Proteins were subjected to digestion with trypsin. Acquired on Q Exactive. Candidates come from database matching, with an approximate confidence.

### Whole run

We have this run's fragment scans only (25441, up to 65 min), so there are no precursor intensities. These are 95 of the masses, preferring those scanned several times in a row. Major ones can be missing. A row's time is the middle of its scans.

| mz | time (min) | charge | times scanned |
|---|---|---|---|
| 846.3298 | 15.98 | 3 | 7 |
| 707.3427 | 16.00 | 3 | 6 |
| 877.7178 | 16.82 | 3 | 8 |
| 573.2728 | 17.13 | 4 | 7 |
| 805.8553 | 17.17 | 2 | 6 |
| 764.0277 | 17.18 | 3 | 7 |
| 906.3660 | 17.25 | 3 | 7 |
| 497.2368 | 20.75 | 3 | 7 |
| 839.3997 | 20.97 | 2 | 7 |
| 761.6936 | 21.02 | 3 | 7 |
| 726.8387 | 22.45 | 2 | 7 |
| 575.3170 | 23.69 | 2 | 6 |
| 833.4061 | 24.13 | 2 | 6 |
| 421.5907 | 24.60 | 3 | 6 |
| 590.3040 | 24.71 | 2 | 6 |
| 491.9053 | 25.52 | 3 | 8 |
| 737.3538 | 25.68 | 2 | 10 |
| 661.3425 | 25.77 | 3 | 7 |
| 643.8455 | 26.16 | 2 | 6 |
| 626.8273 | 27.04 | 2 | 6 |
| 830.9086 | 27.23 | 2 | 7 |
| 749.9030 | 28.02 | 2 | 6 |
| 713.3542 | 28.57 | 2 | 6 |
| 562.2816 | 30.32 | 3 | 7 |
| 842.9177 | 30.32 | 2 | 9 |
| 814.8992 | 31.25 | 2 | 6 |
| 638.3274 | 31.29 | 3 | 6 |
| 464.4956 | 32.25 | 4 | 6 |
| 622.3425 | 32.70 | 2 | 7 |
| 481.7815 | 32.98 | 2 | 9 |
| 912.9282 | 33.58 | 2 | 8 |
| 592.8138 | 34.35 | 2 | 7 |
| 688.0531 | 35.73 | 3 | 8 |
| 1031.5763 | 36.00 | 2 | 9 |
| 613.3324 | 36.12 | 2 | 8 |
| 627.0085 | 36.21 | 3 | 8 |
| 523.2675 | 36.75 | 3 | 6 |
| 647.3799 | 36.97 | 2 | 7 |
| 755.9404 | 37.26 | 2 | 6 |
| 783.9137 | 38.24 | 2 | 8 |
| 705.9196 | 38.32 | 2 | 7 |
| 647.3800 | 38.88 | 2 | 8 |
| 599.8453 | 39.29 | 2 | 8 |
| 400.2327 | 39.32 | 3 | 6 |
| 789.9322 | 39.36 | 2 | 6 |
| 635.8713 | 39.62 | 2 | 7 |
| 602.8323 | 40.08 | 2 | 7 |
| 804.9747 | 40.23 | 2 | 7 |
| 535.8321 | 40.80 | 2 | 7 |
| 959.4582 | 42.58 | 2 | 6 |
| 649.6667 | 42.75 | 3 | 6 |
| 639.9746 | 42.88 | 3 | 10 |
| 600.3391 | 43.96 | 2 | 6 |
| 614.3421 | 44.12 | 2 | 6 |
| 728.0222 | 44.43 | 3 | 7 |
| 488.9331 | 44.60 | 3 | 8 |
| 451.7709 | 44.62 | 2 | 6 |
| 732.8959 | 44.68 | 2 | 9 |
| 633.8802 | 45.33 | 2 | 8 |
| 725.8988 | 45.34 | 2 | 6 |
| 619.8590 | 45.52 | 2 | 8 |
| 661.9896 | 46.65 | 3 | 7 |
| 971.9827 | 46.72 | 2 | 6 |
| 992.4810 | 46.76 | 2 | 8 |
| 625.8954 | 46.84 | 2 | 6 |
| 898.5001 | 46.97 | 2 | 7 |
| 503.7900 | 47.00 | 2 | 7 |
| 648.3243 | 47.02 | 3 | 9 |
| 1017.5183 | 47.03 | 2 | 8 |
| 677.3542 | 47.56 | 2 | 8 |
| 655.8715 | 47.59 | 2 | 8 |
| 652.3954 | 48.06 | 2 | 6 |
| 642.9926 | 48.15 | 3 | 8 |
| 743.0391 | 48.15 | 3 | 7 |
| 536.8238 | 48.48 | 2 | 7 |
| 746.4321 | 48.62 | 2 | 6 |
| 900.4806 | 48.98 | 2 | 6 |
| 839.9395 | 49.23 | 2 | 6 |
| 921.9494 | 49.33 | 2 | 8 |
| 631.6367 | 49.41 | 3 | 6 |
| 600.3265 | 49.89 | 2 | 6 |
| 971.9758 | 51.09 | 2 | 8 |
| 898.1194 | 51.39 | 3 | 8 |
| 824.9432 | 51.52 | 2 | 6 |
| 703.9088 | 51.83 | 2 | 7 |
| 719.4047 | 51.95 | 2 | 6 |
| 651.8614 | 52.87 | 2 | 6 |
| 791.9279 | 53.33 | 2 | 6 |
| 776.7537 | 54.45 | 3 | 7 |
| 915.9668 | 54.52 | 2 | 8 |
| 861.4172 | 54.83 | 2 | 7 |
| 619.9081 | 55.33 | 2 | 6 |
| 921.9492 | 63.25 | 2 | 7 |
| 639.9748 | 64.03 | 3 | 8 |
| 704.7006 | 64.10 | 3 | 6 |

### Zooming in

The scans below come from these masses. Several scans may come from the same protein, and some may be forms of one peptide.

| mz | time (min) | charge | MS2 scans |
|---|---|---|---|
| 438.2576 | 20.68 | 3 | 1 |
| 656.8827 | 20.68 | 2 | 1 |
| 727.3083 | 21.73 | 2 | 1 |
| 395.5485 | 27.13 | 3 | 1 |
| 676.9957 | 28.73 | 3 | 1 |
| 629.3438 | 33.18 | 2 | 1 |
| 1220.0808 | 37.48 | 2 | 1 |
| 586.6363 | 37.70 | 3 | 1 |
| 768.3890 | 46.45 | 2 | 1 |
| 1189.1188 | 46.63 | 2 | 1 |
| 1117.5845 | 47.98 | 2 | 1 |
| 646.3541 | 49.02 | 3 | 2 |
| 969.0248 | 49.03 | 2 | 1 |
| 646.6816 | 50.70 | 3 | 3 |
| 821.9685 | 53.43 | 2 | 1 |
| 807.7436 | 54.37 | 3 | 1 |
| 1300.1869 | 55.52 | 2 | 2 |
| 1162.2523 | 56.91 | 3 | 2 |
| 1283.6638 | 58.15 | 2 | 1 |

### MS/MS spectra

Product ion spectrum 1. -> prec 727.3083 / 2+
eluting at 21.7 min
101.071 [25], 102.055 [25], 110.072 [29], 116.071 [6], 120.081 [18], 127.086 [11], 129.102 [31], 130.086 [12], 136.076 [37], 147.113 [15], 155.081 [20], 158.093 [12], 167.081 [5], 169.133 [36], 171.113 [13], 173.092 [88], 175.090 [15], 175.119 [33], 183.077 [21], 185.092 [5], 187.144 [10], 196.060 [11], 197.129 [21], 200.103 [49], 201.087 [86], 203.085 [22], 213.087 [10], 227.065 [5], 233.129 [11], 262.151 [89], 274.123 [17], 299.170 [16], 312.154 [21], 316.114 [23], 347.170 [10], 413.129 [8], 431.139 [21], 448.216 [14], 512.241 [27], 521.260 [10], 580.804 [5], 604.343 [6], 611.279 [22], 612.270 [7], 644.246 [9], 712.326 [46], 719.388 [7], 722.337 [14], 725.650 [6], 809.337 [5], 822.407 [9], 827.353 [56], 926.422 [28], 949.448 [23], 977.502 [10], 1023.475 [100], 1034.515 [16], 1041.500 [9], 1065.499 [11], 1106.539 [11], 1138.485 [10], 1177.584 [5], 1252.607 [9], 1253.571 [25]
Proposed peptide: no peptide assigned

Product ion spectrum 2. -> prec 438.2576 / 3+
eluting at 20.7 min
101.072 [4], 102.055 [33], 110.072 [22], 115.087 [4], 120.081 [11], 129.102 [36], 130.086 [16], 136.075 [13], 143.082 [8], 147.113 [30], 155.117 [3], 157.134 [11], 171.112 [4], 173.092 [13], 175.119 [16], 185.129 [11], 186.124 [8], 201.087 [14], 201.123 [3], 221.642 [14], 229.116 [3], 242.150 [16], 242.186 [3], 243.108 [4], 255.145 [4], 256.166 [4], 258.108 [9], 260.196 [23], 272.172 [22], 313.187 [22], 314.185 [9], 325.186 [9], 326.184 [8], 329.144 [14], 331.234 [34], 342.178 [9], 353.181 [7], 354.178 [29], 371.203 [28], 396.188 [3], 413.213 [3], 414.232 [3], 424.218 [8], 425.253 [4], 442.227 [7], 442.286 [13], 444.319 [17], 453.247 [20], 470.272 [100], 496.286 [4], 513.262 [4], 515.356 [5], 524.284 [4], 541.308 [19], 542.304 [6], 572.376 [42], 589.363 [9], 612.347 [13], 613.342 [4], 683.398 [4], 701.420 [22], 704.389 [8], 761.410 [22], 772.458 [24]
Proposed peptide: KAGNVAAEGAIALK, likely or KAGNVAAEGAIAIK, long shot
These differ only by I and L, which have the same mass.
Ion assignments (first sequence): 470.272 b5 | 572.376 y6 | 129.102 y1-H2O | 331.234 y3 | 102.055 immonium E | 147.113 y1 | 354.178 b4-NH3 | 371.203 b4 | 772.458 y8 | 260.196 y2 | 313.187 internal-GAIA | 701.420 y7 | 453.247 b5-NH3 | 541.308 b6 | 444.319 y4 | 242.150 internal-VAA | 130.086 y1-NH3 | 329.144 internal-AAEG | 201.087 internal-AE | 173.092 internal-AE-CO | 612.347 b7 | 185.129 internal-AI | 120.081 b3-H2O++ | 157.134 internal-AI-CO | 258.108 internal-AEG | 342.178 internal-AGNV | 143.082 internal-AA | 515.356 y5 | 243.108 internal-AGN | 115.087 internal-AA-CO | 171.112 internal-VA | 524.284 b6-NH3 | 256.166 internal-AIA | 242.186 y2-H2O

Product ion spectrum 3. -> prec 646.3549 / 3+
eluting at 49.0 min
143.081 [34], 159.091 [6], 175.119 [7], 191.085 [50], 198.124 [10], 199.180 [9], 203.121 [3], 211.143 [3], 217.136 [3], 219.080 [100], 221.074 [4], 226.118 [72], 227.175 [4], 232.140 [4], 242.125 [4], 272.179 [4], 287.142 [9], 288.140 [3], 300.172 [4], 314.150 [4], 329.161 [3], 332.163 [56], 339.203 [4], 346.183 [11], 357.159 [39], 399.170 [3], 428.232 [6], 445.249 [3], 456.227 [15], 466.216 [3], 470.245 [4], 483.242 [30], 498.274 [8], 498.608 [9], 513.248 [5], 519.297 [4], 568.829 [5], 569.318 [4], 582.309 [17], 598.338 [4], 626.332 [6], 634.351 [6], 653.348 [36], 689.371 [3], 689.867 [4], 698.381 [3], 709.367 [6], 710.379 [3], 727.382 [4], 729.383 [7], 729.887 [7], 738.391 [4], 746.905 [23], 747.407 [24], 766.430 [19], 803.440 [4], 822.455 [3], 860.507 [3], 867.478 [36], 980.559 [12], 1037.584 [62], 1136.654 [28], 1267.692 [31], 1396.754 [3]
Proposed peptide: SMILPQMVGLTIAVHNGR, near certain
Ion assignments: 219.080 b2 | 226.118 internal-PQ | 1037.584 y10 | 332.163 b3 | 191.085 a2 | 357.159 internal-PQM | 867.478 y8 | 653.348 y6 | 1267.692 y12 | 483.242 y4 | 1136.654 y11 | 747.407 y14++ isotope | 746.905 y14++ | 766.430 y7 | 582.309 y5 | 456.227 internal-PQMV | 980.559 y9 | 346.183 y3 | 198.124 internal-PQ-CO | 199.180 internal-IL-CO | 175.119 y1 | 634.351 y12++ | 626.332 internal-PQMVGL | 568.829 y11++ | 513.248 internal-PQMVG | 339.203 internal-LPQ | 227.175 internal-IL | 689.867 y13-NH3++ | 519.297 y10++ | 314.150 b3-H2O | 470.245 internal-LPQM | 803.440 y15++ | 232.140 y2 | 738.391 y14-NH3++ | 242.125 y4++ | 689.371 y13-H2O++ | 445.249 b4 | 698.381 y13++ | 211.143 internal-LP | 466.216 y4-NH3

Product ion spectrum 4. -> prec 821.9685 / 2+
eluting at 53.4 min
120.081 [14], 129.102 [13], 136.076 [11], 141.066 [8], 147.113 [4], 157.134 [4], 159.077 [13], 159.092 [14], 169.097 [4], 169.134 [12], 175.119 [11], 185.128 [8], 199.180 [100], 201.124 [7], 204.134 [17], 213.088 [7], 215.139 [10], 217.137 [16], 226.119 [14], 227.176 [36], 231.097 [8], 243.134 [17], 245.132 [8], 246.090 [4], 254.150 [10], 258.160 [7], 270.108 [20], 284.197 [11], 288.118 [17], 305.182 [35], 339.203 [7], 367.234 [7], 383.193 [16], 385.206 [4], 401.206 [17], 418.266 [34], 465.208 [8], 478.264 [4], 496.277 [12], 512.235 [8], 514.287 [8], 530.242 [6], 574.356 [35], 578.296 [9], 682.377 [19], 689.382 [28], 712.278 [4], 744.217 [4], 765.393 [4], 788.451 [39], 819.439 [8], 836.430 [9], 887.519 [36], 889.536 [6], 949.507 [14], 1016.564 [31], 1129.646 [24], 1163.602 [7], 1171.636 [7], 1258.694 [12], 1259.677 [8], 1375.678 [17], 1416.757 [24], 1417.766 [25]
Proposed peptide: LIGTELEVVDGVLTGK, near certain
Ion assignments: 199.180 a2 | 788.451 y8 | 887.519 y9 | 227.176 b2 | 305.182 y3 | 574.356 y6 | 418.266 y4 | 1016.564 y10 | 689.382 y7 | 1417.766 y14 isotope | 1129.646 y11 | 1416.757 y14 | 270.108 internal-GTE-H2O | 204.134 y2 | 243.134 internal-EL | 288.118 internal-GTE | 401.206 internal-IGTE | 129.102 y1-H2O | 159.077 internal-GT | 496.277 b5-H2O | 1258.694 y12 | 284.197 b3 | 215.139 internal-LT | 514.287 b5 | 141.066 internal-GT-H2O | 231.097 internal-TE | 367.234 b4-H2O | 213.088 internal-TE-H2O | 147.113 y1 | 385.206 internal-DGVL

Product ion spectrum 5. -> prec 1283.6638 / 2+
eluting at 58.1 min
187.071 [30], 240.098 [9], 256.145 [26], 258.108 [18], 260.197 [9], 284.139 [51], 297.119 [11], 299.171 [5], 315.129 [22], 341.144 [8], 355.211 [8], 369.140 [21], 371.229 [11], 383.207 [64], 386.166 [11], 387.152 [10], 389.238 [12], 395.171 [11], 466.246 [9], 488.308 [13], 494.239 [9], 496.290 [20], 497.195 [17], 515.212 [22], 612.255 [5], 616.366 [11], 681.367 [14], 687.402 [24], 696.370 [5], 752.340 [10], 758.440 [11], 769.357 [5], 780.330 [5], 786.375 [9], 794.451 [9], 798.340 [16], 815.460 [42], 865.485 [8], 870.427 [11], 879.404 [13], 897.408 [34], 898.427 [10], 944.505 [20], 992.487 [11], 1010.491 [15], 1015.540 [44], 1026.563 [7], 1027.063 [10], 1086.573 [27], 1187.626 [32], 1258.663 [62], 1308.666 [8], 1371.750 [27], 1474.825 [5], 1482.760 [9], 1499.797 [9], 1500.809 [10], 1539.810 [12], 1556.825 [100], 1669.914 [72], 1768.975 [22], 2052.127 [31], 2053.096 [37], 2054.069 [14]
Proposed peptide: EAGEQPWVIGQIATAAEGAAQVELK, near certain
Ion assignments: 1556.825 y16 | 1669.914 y17 | 383.207 internal-PWV | 1258.663 y13 | 284.139 internal-PW | 1015.540 y10 | 815.460 y8 | 897.408 b8 | 1187.626 y12 | 2052.127 y20 | 187.071 internal-GE | 1371.750 y14 | 1086.573 y11 | 256.145 internal-PW-CO | 687.402 y6 | 315.129 internal-GEQ | 1768.975 y18 | 515.212 b5 | 369.140 b4-H2O | 944.505 y9 | 496.290 internal-PWVI | 258.108 b3 | 497.195 b5-H2O | 798.340 b7 | 1010.491 b9 | 681.367 internal-PWVIGQ | 879.404 b8-H2O | 488.308 y4 | 389.238 y3 | 1539.810 y16-NH3 | 386.166 internal-AGEQ | 758.440 y7 | 616.366 y5 | 297.119 internal-GEQ-H2O | 371.229 y3-H2O | 992.487 b9-H2O | 1500.809 y15 isotope | 387.152 b4 | 1027.063 y20++ isotope | 260.197 y2 | 1482.760 y15-NH3 | 1499.797 y15 | 240.098 b3-H2O | 1308.666 b12 | 1026.563 y20++ | 780.330 b7-H2O | 299.171 internal-IGQ | 612.255 b6

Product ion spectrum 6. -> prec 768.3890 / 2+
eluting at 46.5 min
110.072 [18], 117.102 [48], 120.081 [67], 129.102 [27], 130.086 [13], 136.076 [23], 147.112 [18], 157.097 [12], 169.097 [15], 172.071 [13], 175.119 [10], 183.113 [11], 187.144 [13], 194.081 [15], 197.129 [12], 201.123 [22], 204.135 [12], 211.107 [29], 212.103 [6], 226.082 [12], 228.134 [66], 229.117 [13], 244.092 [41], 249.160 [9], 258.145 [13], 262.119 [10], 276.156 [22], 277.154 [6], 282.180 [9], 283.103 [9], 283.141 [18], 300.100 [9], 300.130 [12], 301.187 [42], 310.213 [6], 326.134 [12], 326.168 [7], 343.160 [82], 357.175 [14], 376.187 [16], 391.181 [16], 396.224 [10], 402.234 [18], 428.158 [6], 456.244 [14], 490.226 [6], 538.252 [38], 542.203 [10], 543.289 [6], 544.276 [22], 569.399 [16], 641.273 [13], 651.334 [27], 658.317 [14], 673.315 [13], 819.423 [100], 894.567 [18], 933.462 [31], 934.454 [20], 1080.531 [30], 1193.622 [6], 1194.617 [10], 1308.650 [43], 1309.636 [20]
Proposed peptide: VQDLFNPALFDEK, near certain
Ion assignments: 819.423 y7 | 343.160 b3 | 120.081 immonium F | 228.134 b2 | 1308.650 y11 | 244.092 internal-QD | 538.252 y4 | 933.462 y8 | 1080.531 y9 | 211.107 b2-NH3 | 129.102 y1-H2O | 651.334 y5 | 201.123 internal-DL-CO | 276.156 y2 | 544.276 internal-PALFD | 147.112 y1 | 283.141 internal-NPA | 391.181 y3 | 376.187 internal-DLF | 169.097 internal-PA | 456.244 b4 | 357.175 internal-QDL | 229.117 internal-DL | 673.315 internal-PALFDE | 258.145 y2-H2O | 130.086 y1-NH3 | 326.134 b3-NH3 | 262.119 internal-FN | 396.224 internal-NPAL | 282.180 internal-PAL | 1193.622 y10 | 490.226 internal-DLFN | 212.103 internal-NP

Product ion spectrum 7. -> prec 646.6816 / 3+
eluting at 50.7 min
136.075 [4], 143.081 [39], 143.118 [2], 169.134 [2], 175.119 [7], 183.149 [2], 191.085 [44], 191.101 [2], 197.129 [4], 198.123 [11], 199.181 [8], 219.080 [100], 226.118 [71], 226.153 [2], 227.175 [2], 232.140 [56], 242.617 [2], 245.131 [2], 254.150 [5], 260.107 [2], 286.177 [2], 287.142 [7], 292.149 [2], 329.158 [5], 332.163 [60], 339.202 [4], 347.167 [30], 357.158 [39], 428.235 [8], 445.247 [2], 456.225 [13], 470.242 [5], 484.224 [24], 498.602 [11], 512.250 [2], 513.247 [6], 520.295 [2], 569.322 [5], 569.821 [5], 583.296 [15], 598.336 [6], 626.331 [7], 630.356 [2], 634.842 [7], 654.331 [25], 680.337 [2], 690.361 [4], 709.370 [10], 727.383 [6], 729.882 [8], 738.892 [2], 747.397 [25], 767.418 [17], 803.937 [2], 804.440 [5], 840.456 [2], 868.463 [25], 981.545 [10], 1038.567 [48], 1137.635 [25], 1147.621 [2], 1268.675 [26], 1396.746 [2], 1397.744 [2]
Relative to scan 3, this peptide measures about 0.98 Da heavier. Shared peaks include that scan's b2, b3, b4, y1 and y2. Shifted by that mass, divided by the ion's charge: that scan's y3 to 347.167, y4 to 484.224, y4++ to 242.617, y5 to 583.296, y6 to 654.331.
Proposed peptide: SMILPQMVGLTIAVHN[Deamidated]GR, near certain
Ion assignments: 219.080 b2 | 226.118 internal-PQ | 332.163 b3 | 232.140 y2 | 1038.567 y10 | 191.085 a2 | 357.158 internal-PQM | 347.167 y3 | 1268.675 y12 | 654.331 y6 | 1137.635 y11 | 868.463 y8 | 747.397 y14++ | 484.224 y4 | 767.418 y7 | 583.296 y5 | 456.225 internal-PQMV | 198.123 internal-PQ-CO | 981.545 y9 | 199.181 internal-IL-CO | 634.842 y12++ | 175.119 y1 | 626.331 y12-NH3++ | 513.247 internal-PQMVG | 569.821 y11++ isotope | 470.242 internal-LPQM | 329.158 y3-H2O | 569.322 y11++ | 339.202 internal-LPQ | 690.361 y13-NH3++ | 286.177 internal-TIA | 1397.744 y13 isotope | 803.937 y15++ | 227.175 internal-IL | 242.617 y4++ | 245.131 internal-MI | 292.149 y5++ | 1396.746 y13 | 445.247 b4 | 260.107 internal-QM

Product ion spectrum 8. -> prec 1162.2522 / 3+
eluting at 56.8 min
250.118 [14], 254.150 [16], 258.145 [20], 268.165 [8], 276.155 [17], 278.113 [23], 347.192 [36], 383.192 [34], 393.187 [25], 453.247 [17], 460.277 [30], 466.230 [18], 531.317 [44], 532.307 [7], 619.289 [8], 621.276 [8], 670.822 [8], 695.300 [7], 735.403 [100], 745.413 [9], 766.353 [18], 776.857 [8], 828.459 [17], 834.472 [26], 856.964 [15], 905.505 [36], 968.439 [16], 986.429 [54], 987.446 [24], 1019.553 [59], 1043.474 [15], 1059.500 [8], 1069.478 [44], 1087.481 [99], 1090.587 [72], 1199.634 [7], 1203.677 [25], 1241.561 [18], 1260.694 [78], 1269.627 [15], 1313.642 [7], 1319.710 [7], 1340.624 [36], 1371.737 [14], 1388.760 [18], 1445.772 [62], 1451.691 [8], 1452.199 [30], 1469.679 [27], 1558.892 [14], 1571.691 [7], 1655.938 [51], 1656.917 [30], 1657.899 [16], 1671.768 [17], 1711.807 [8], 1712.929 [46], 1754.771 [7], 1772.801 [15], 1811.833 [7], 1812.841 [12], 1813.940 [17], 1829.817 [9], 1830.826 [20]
Proposed peptide: TPGHPEFGYTPGVETTTGPLGQGLANAVGFALAEK, near certain
Ion assignments: 735.403 y7 | 1087.481 b10 | 1260.694 y13 | 1090.587 y11 | 1445.772 y15 | 1019.553 y10 | 986.429 b9 | 1712.929 y18 | 1069.478 b10-H2O | 531.317 y5 | 347.192 y3 | 905.505 y9 | 1340.624 b13 | 383.192 internal-PGVE | 460.277 y4 | 1469.679 b14 | 834.472 y8 | 1203.677 y12 | 393.187 b4 | 258.145 y2-H2O | 1388.760 y14 | 766.353 b7 | 1241.561 b12 | 276.155 y2 | 828.459 y17++ | 453.247 internal-PLGQG | 1671.768 b16 | 968.439 b9-H2O | 254.150 internal-PGV | 856.964 y18++ | 1772.801 b17 | 1371.737 y14-NH3 | 1812.841 b18-H2O isotope | 1829.817 b18 | 268.165 internal-GPL | 621.276 b12++ | 619.289 b6 | 776.857 b15-H2O++ | 670.822 b13++ | 1811.833 b18-H2O | 695.300 internal-PEFGYT | 1199.634 y25++

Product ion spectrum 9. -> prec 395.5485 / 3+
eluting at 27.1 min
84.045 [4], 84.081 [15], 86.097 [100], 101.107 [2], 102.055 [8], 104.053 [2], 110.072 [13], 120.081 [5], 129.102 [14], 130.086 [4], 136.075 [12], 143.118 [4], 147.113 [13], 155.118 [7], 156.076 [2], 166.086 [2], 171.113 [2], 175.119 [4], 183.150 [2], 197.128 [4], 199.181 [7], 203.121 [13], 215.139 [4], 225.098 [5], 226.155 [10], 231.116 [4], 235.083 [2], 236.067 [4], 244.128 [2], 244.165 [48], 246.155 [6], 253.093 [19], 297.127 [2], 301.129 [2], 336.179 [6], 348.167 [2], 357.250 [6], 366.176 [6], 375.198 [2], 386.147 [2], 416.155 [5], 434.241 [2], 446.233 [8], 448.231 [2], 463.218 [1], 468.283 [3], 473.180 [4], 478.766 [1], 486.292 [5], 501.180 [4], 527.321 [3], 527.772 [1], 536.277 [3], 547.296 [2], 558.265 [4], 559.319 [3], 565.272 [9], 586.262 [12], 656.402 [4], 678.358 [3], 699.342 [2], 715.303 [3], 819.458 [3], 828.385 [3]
Proposed peptide: LDHYGIELPK, near certain
Ion assignments: 86.097 immonium L/I | 244.165 y2 | 253.093 internal-DH | 84.081 immonium K-NH3 | 129.102 y1-H2O | 110.072 immonium H | 147.113 y1 | 136.075 immonium Y | 586.262 b5 | 226.155 y2-H2O | 102.055 immonium E | 366.176 b3 | 357.250 y3 | 225.098 internal-DH-CO | 416.155 internal-DHY | 486.292 y4 | 143.118 internal-GI-CO | 130.086 y1-NH3 | 473.180 internal-DHYG | 558.265 a5 | 84.045 immonium E-H2O | 656.402 y6 | 536.277 y9++ | 828.385 b7 | 468.283 y4-H2O | 819.458 y7 | 101.107 immonium K | 171.113 internal-GI | 348.167 b3-H2O | 699.342 b6 | 301.129 internal-HY | 478.766 y8++ | 463.218 internal-YGIE

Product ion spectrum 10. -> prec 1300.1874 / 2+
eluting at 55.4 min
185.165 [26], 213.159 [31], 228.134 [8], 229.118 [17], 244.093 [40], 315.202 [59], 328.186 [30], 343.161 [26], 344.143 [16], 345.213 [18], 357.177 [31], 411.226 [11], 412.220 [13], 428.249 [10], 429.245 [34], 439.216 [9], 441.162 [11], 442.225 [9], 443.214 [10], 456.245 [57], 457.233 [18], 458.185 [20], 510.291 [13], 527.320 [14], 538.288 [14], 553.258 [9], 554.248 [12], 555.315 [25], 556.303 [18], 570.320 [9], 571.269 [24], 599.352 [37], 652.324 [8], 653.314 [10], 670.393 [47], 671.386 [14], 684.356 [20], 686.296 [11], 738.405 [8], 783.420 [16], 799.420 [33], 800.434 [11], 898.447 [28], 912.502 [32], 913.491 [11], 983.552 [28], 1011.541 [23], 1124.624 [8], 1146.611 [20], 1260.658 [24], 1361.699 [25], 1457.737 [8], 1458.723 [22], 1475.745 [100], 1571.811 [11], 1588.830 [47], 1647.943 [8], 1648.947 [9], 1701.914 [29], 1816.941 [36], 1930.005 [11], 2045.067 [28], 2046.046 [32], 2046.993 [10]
Proposed peptide: VLDQVDLDLINTNYALEAGLNPAK, near certain
Ion assignments: 1475.745 y14 | 315.202 y3 | 456.245 b4 | 670.393 y7 | 1588.830 y15 | 244.093 internal-DQ | 599.352 y6 | 1816.941 y17 | 429.245 y4 | 799.420 y8 | 912.502 y9 | 213.159 b2 | 357.177 internal-LDQ | 328.186 b3 | 1701.914 y16 | 983.552 y10 | 898.447 b8 | 2045.067 y19 | 185.165 a2 | 343.161 internal-DQV | 555.315 b5 | 1361.699 y13 | 1260.658 y12 | 1011.541 b9 | 1458.723 y14-NH3 | 458.185 internal-DQVD | 1146.611 y11 | 229.118 internal-LD | 344.143 internal-DLD | 783.420 b7 | 527.320 a5 | 538.288 b5-NH3 | 412.220 y4-NH3 | 1571.811 y15-NH3 | 428.249 a4 | 443.214 internal-VDLD | 653.314 b6-NH3 | 439.216 b4-NH3 | 1124.624 b10 | 1457.737 y14-H2O | 652.324 b6-H2O | 228.134 internal-QV

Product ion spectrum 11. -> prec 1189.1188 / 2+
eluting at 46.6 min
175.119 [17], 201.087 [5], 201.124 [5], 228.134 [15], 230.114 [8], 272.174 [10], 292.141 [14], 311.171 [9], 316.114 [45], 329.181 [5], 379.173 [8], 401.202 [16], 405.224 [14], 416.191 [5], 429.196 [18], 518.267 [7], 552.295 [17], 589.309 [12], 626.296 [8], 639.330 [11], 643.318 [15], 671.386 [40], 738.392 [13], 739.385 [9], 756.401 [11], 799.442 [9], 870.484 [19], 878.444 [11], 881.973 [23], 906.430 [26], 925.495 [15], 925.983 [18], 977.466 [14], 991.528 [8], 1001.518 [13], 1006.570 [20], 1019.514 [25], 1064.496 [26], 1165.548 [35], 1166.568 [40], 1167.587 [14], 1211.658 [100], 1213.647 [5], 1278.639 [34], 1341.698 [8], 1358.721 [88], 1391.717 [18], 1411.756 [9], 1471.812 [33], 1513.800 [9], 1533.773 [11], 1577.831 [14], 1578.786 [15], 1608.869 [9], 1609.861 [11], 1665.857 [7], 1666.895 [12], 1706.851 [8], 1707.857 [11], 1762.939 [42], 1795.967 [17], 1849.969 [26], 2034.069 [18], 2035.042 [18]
Proposed peptide: AEDIVSPGHIFPLMAQPGGTLAR, near certain
Ion assignments: 1211.658 y12 | 1358.721 y13 | 316.114 b3 | 1762.939 y17 | 1166.568 b11 | 671.386 y7 | 1471.812 y14 | 906.430 b9 | 1849.969 y18 | 1019.514 b10 | 881.973 y17++ | 870.484 y9 | 429.196 b4 | 552.295 internal-PGHIF | 175.119 y1 | 401.202 a4 | 925.495 y18++ | 1578.786 b15 | 405.224 internal-PGHI | 292.141 internal-PGH | 1001.518 y10 | 1707.857 b16 isotope | 1609.861 y15 isotope | 1608.869 y15 | 799.442 y8 | 379.173 internal-SPGH | 1706.851 b16 | 1341.698 y13-NH3 | 201.087 b2 | 329.181 internal-GGTL

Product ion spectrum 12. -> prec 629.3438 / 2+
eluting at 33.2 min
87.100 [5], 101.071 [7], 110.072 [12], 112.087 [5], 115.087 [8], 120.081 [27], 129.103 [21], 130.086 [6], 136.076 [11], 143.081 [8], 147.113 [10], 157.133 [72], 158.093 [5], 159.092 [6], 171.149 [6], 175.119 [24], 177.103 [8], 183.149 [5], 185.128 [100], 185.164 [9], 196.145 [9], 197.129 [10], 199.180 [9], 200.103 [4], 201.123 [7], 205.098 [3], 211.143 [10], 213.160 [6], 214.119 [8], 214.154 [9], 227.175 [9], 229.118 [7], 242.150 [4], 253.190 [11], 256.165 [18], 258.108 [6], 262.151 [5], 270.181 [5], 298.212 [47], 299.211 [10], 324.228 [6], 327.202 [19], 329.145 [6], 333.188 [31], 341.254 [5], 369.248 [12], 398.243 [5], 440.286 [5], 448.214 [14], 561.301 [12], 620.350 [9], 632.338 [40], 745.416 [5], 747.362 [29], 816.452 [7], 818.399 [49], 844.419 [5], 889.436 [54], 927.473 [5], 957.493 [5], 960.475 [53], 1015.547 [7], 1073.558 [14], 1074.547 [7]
Proposed peptide: ALLAAADALDASR, near certain
Ion assignments: 185.128 b2 | 157.133 a2 | 889.436 y9 | 960.475 y10 | 818.399 y8 | 298.212 b3 | 632.338 y6 | 333.188 y3 | 747.362 y7 | 175.119 y1 | 327.202 internal-LAAA | 256.165 internal-LAA | 1073.558 y11 | 448.214 y4 | 369.248 b4 | 561.301 y5 | 227.175 internal-LL | 199.180 internal-LL-CO | 143.081 internal-AA | 214.119 internal-AAA | 115.087 internal-AA-CO | 201.123 internal-LD-CO | 229.118 internal-LD | 258.108 internal-AAD | 329.145 internal-AAAD | 262.151 y2 | 158.093 y1-NH3 | 440.286 b5 | 341.254 a4 | 112.087 immonium R-NH3

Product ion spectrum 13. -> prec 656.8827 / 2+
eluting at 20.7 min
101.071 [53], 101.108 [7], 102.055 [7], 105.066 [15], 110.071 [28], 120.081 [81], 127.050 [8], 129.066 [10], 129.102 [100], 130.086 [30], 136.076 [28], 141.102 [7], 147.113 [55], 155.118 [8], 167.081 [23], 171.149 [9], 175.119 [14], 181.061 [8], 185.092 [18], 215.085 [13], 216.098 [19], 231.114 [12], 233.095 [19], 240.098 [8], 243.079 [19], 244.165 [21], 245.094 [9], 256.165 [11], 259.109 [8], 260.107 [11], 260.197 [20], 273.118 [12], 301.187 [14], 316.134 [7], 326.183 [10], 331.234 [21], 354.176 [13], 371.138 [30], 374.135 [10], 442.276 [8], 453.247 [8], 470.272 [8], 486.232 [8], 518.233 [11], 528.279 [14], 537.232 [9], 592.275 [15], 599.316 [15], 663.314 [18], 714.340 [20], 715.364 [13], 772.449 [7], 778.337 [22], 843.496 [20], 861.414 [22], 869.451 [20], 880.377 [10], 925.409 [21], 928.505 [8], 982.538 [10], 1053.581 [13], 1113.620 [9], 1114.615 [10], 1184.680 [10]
Proposed peptide: KAGNVAAEGAIALK, likely or KAGNVAAEGAIAIK, long shot
These differ only by I and L, which have the same mass.
Ion assignments (first sequence): 129.102 y1-H2O | 147.113 y1 | 130.086 y1-NH3 | 331.234 y3 | 260.197 y2 | 843.496 y9 | 869.451 b10 | 1053.581 b12 | 354.176 b4-NH3 | 256.165 internal-AIA | 1184.680 y13 | 982.538 b11 | 1114.615 y12 isotope | 1113.620 y12 | 442.276 a5 | 453.247 b5-NH3 | 470.272 b5 | 772.449 y8 | 101.108 a1 | 102.055 immonium E

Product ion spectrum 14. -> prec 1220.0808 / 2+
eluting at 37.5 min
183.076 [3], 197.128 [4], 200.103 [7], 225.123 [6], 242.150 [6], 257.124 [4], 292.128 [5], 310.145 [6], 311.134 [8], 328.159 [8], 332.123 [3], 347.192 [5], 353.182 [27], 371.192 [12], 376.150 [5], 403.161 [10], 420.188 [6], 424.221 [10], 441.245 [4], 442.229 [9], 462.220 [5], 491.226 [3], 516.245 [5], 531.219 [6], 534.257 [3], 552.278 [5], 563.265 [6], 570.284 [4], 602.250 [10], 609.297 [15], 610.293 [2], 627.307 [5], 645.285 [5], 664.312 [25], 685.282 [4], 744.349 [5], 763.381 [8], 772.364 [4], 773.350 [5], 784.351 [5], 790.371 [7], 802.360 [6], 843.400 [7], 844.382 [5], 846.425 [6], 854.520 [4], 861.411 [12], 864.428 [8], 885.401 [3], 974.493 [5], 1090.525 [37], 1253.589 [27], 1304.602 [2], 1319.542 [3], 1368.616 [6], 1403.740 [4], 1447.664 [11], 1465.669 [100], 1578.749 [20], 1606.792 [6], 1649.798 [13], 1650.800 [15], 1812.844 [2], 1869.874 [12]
Proposed peptide: ELQAQGYALPDYPETVTTDAEK, near certain
Ion assignments: 1465.669 y13 | 1090.525 y10 | 353.182 b3-H2O | 1253.589 y11 | 664.312 y6 | 1578.749 y14 | 1650.800 y15 isotope | 609.297 b6-H2O | 1649.798 y15 | 371.192 b3 | 1869.874 y17 | 861.411 b8 | 1447.664 y13-H2O | 424.221 b4-H2O | 442.229 b4 | 328.159 internal-QAQ | 864.428 y8 | 763.381 y7 | 790.371 b7 | 200.103 internal-QA | 843.400 b8-H2O | 420.188 internal-AQGY | 225.123 b2-H2O | 846.425 y8-H2O | 563.265 y5 | 1368.616 y12 | 242.150 internal-LQ | 552.278 b5-H2O | 376.150 internal-PDY | 347.192 y3 | 844.382 b8-NH3 | 462.220 y4 | 627.307 b6 | 974.493 b9 | 773.350 b7-NH3 | 292.128 internal-GYA | 441.245 internal-LQAQ | 257.124 internal-AQG | 772.364 b7-H2O | 570.284 b5 | 1812.844 y16

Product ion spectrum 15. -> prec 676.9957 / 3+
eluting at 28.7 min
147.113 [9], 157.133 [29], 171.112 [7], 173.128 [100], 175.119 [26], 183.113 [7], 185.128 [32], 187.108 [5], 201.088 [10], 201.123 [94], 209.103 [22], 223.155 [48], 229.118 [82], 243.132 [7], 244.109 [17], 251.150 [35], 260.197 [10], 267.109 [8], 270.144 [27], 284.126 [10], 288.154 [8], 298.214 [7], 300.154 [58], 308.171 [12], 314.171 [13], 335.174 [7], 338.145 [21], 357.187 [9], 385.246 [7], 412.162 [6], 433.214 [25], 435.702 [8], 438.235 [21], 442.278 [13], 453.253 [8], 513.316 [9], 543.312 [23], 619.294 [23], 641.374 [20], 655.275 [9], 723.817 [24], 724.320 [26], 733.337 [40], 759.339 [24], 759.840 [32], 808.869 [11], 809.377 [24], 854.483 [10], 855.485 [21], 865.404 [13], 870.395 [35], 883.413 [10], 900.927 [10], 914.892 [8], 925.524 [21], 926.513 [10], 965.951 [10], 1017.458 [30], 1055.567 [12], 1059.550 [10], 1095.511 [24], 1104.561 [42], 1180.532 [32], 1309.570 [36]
Proposed peptide: VEAIVAHEYFHNWSGNR, near certain
Ion assignments: 201.123 a2 | 229.118 b2 | 300.154 b3 | 733.337 y6 | 1309.570 y10 | 870.395 y7 | 185.128 internal-AI | 1180.532 y9 | 759.840 y12++ isotope | 1017.458 y8 | 157.133 internal-AI-CO | 175.119 y1 | 724.320 y11++ isotope | 433.214 y4 | 723.817 y11++ | 759.339 y12++ | 619.294 y5 | 209.103 internal-AH | 338.145 internal-AHE | 314.171 internal-EAI | 865.404 y14++ | 308.171 internal-VAH | 808.869 y13++ | 201.088 internal-EA | 900.927 y15++ | 435.702 y7++ | 267.109 internal-HE | 171.112 internal-VA

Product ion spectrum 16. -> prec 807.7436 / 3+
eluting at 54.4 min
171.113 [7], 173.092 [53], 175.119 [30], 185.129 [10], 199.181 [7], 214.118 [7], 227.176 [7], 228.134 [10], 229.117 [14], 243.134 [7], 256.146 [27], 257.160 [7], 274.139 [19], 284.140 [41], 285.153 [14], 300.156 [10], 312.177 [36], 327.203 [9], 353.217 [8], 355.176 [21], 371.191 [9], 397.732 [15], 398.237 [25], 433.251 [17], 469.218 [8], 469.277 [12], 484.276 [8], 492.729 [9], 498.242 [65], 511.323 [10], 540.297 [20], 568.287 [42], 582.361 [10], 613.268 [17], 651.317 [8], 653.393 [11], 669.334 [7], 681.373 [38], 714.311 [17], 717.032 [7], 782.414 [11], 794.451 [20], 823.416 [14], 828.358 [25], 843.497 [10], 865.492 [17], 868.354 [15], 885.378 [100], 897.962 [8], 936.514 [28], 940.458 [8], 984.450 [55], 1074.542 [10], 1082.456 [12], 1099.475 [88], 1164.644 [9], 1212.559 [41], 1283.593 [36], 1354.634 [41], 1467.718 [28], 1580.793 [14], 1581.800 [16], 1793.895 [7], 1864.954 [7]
Proposed peptide: TATPWAGGVILAAIDVGNTDGEHR, near certain
Ion assignments: 885.378 y8 | 1099.475 y10 | 498.242 y4 | 984.450 y9 | 173.092 b2 | 568.287 internal-PWAGGV | 1354.634 y13 | 284.140 internal-PW | 1212.559 y11 | 1283.593 y12 | 312.177 y2 | 175.119 y1 | 1467.718 y14 | 256.146 internal-PW-CO | 828.358 y7 | 355.176 internal-PWA | 274.139 b3 | 613.268 y5 | 714.311 y6 | 1581.800 y15 isotope | 868.354 y8-NH3 | 229.117 internal-ID | 285.153 internal-AGGV | 823.416 b9-H2O | 1580.793 y15 | 1082.456 y10-NH3 | 300.156 internal-AID | 185.129 internal-LA | 1074.542 y21++ | 492.729 y9++ | 371.191 b4 | 327.203 internal-GGVI | 469.218 internal-PWAGG | 199.181 internal-IL-CO | 1864.954 y19 | 214.118 internal-GGV | 227.176 internal-IL

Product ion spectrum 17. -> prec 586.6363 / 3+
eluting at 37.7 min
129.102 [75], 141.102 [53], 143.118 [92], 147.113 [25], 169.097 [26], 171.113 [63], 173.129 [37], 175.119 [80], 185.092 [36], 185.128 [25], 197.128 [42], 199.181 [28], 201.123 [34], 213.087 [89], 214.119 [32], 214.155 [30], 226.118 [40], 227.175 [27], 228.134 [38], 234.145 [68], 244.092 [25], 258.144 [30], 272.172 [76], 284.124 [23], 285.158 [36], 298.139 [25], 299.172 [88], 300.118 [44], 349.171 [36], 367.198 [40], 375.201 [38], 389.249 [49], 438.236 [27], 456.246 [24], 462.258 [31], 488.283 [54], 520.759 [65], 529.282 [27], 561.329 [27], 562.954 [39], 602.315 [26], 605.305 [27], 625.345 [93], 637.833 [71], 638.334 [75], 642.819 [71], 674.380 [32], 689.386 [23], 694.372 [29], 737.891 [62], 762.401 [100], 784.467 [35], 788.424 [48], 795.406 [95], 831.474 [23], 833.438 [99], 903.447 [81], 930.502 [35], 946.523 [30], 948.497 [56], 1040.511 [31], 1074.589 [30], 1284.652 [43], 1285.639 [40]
Proposed peptide: APDSLAEQIAHHLAER, near certain
Ion assignments: 762.401 y6 | 833.438 y7 | 795.406 y14++ | 625.345 y5 | 175.119 y1 | 638.334 y11++ isotope | 637.833 y11++ | 737.891 y13++ | 488.283 y4 | 141.102 a2 | 300.118 internal-PDS | 562.954 y15+++ | 375.201 y3 | 946.523 y8 | 1074.589 y9 | 694.372 y12++ | 529.282 y9-NH3++ | 169.097 b2 | 602.315 y10++ | 284.124 b3

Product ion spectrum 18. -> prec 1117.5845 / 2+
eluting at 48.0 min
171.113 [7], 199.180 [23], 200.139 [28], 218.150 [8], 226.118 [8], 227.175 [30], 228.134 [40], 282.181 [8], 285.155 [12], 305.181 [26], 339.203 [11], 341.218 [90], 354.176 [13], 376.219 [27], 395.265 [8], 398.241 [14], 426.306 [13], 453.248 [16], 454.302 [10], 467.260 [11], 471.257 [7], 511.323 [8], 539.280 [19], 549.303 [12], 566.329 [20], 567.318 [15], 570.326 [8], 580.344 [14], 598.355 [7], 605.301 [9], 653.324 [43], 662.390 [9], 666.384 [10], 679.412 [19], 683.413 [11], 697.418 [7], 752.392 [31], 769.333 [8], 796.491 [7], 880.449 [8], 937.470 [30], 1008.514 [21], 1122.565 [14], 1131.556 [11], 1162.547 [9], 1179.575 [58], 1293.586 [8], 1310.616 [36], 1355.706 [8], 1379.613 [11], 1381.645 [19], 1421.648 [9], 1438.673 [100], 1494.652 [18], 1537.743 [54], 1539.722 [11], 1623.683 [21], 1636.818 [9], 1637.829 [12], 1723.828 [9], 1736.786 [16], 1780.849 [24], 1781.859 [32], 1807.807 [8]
Proposed peptide: IINIGSVVGAM[Oxidation]GNAGQVNYAAAK, very likely
Ion assignments: 1438.673 y15 | 341.218 b3 | 1537.743 y16 | 228.134 internal-IN | 1310.616 y13 | 1781.859 y19 isotope | 227.175 b2 | 200.139 y2-H2O | 1780.849 y19 | 199.180 a2 | 679.412 b7-H2O | 1381.645 y14 | 398.241 internal-INIG | 580.344 b6-H2O | 426.306 a4 | 285.155 internal-NIG | 1637.829 y17 isotope | 454.302 b4 | 1723.828 y18 | 1421.648 y15-NH3 | 1636.818 y17 | 1293.586 y13-NH3 | 511.323 b5 | 218.150 y2 | 598.355 b6 | 697.418 b7 | 171.113 internal-IG | 796.491 b8

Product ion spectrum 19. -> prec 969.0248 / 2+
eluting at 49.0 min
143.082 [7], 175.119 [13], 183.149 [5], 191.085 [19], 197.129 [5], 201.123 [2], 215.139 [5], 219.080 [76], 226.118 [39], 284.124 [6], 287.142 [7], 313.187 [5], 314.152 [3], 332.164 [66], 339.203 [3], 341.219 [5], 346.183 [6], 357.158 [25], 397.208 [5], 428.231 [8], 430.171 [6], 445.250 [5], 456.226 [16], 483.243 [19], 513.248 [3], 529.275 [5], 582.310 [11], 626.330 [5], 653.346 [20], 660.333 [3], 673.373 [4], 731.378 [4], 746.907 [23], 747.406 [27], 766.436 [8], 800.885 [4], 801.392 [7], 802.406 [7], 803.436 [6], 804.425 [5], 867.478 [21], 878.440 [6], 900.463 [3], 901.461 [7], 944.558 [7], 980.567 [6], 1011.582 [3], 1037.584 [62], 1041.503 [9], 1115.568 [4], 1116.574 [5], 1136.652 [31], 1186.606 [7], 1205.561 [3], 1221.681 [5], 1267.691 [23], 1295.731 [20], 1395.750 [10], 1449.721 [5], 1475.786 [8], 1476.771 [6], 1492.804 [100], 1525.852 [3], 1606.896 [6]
The same neutral mass as scan 3, in a different charge state and at about the same time. The peaks in common include scan 3's y6, y7, y8, y9, y10, y11, y12 and y14++.
Proposed peptide: SMILPQMVGLTIAVHNGR, near certain
Ion assignments: 1492.804 y14 | 219.080 b2 | 332.164 b3 | 1037.584 y10 | 226.118 internal-PQ | 1136.652 y11 | 747.406 y14++ isotope | 357.158 internal-PQM | 746.907 y14++ | 1267.691 y12 | 867.478 y8 | 653.346 y6 | 191.085 a2 | 483.243 y4 | 456.226 internal-PQMV | 175.119 y1 | 582.310 y5 | 1395.750 y13 | 766.436 y7 | 1475.786 y14-NH3 | 801.392 b7 | 346.183 y3 | 980.567 y9 | 626.330 internal-PQMVGL | 215.139 internal-LT | 197.129 internal-LT-H2O | 445.250 b4 | 513.248 internal-PQMVG | 900.463 b8 | 314.152 b3-H2O | 339.203 internal-LPQ

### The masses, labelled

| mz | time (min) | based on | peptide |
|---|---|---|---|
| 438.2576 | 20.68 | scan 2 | KAGNVAAEGAIALK (I or L uncertain) |
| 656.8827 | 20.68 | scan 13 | KAGNVAAEGAIALK (I or L uncertain) |
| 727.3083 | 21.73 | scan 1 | unknown |
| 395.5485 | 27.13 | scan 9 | LDHYGIELPK |
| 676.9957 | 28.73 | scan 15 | VEAIVAHEYFHNWSGNR |
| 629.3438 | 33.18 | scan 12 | ALLAAADALDASR |
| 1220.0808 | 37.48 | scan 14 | ELQAQGYALPDYPETVTTDAEK |
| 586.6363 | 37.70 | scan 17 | APDSLAEQIAHHLAER |
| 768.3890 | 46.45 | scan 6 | VQDLFNPALFDEK |
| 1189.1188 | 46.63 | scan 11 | AEDIVSPGHIFPLMAQPGGTLAR |
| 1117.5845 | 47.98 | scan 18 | IINIGSVVGAM[Oxidation]GNAGQVNYAAAK |
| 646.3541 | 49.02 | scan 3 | SMILPQMVGLTIAVHNGR |
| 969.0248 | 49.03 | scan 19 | SMILPQMVGLTIAVHNGR |
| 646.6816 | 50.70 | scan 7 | SMILPQMVGLTIAVHN[Deamidated]GR |
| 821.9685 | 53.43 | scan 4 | LIGTELEVVDGVLTGK |
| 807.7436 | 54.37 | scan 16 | TATPWAGGVILAAIDVGNTDGEHR |
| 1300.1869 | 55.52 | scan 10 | VLDQVDLDLINTNYALEAGLNPAK |
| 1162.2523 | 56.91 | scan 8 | TPGHPEFGYTPGVETTTGPLGQGLANAVGFALAEK |
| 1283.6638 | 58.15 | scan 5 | EAGEQPWVIGQIATAAEGAAQVELK |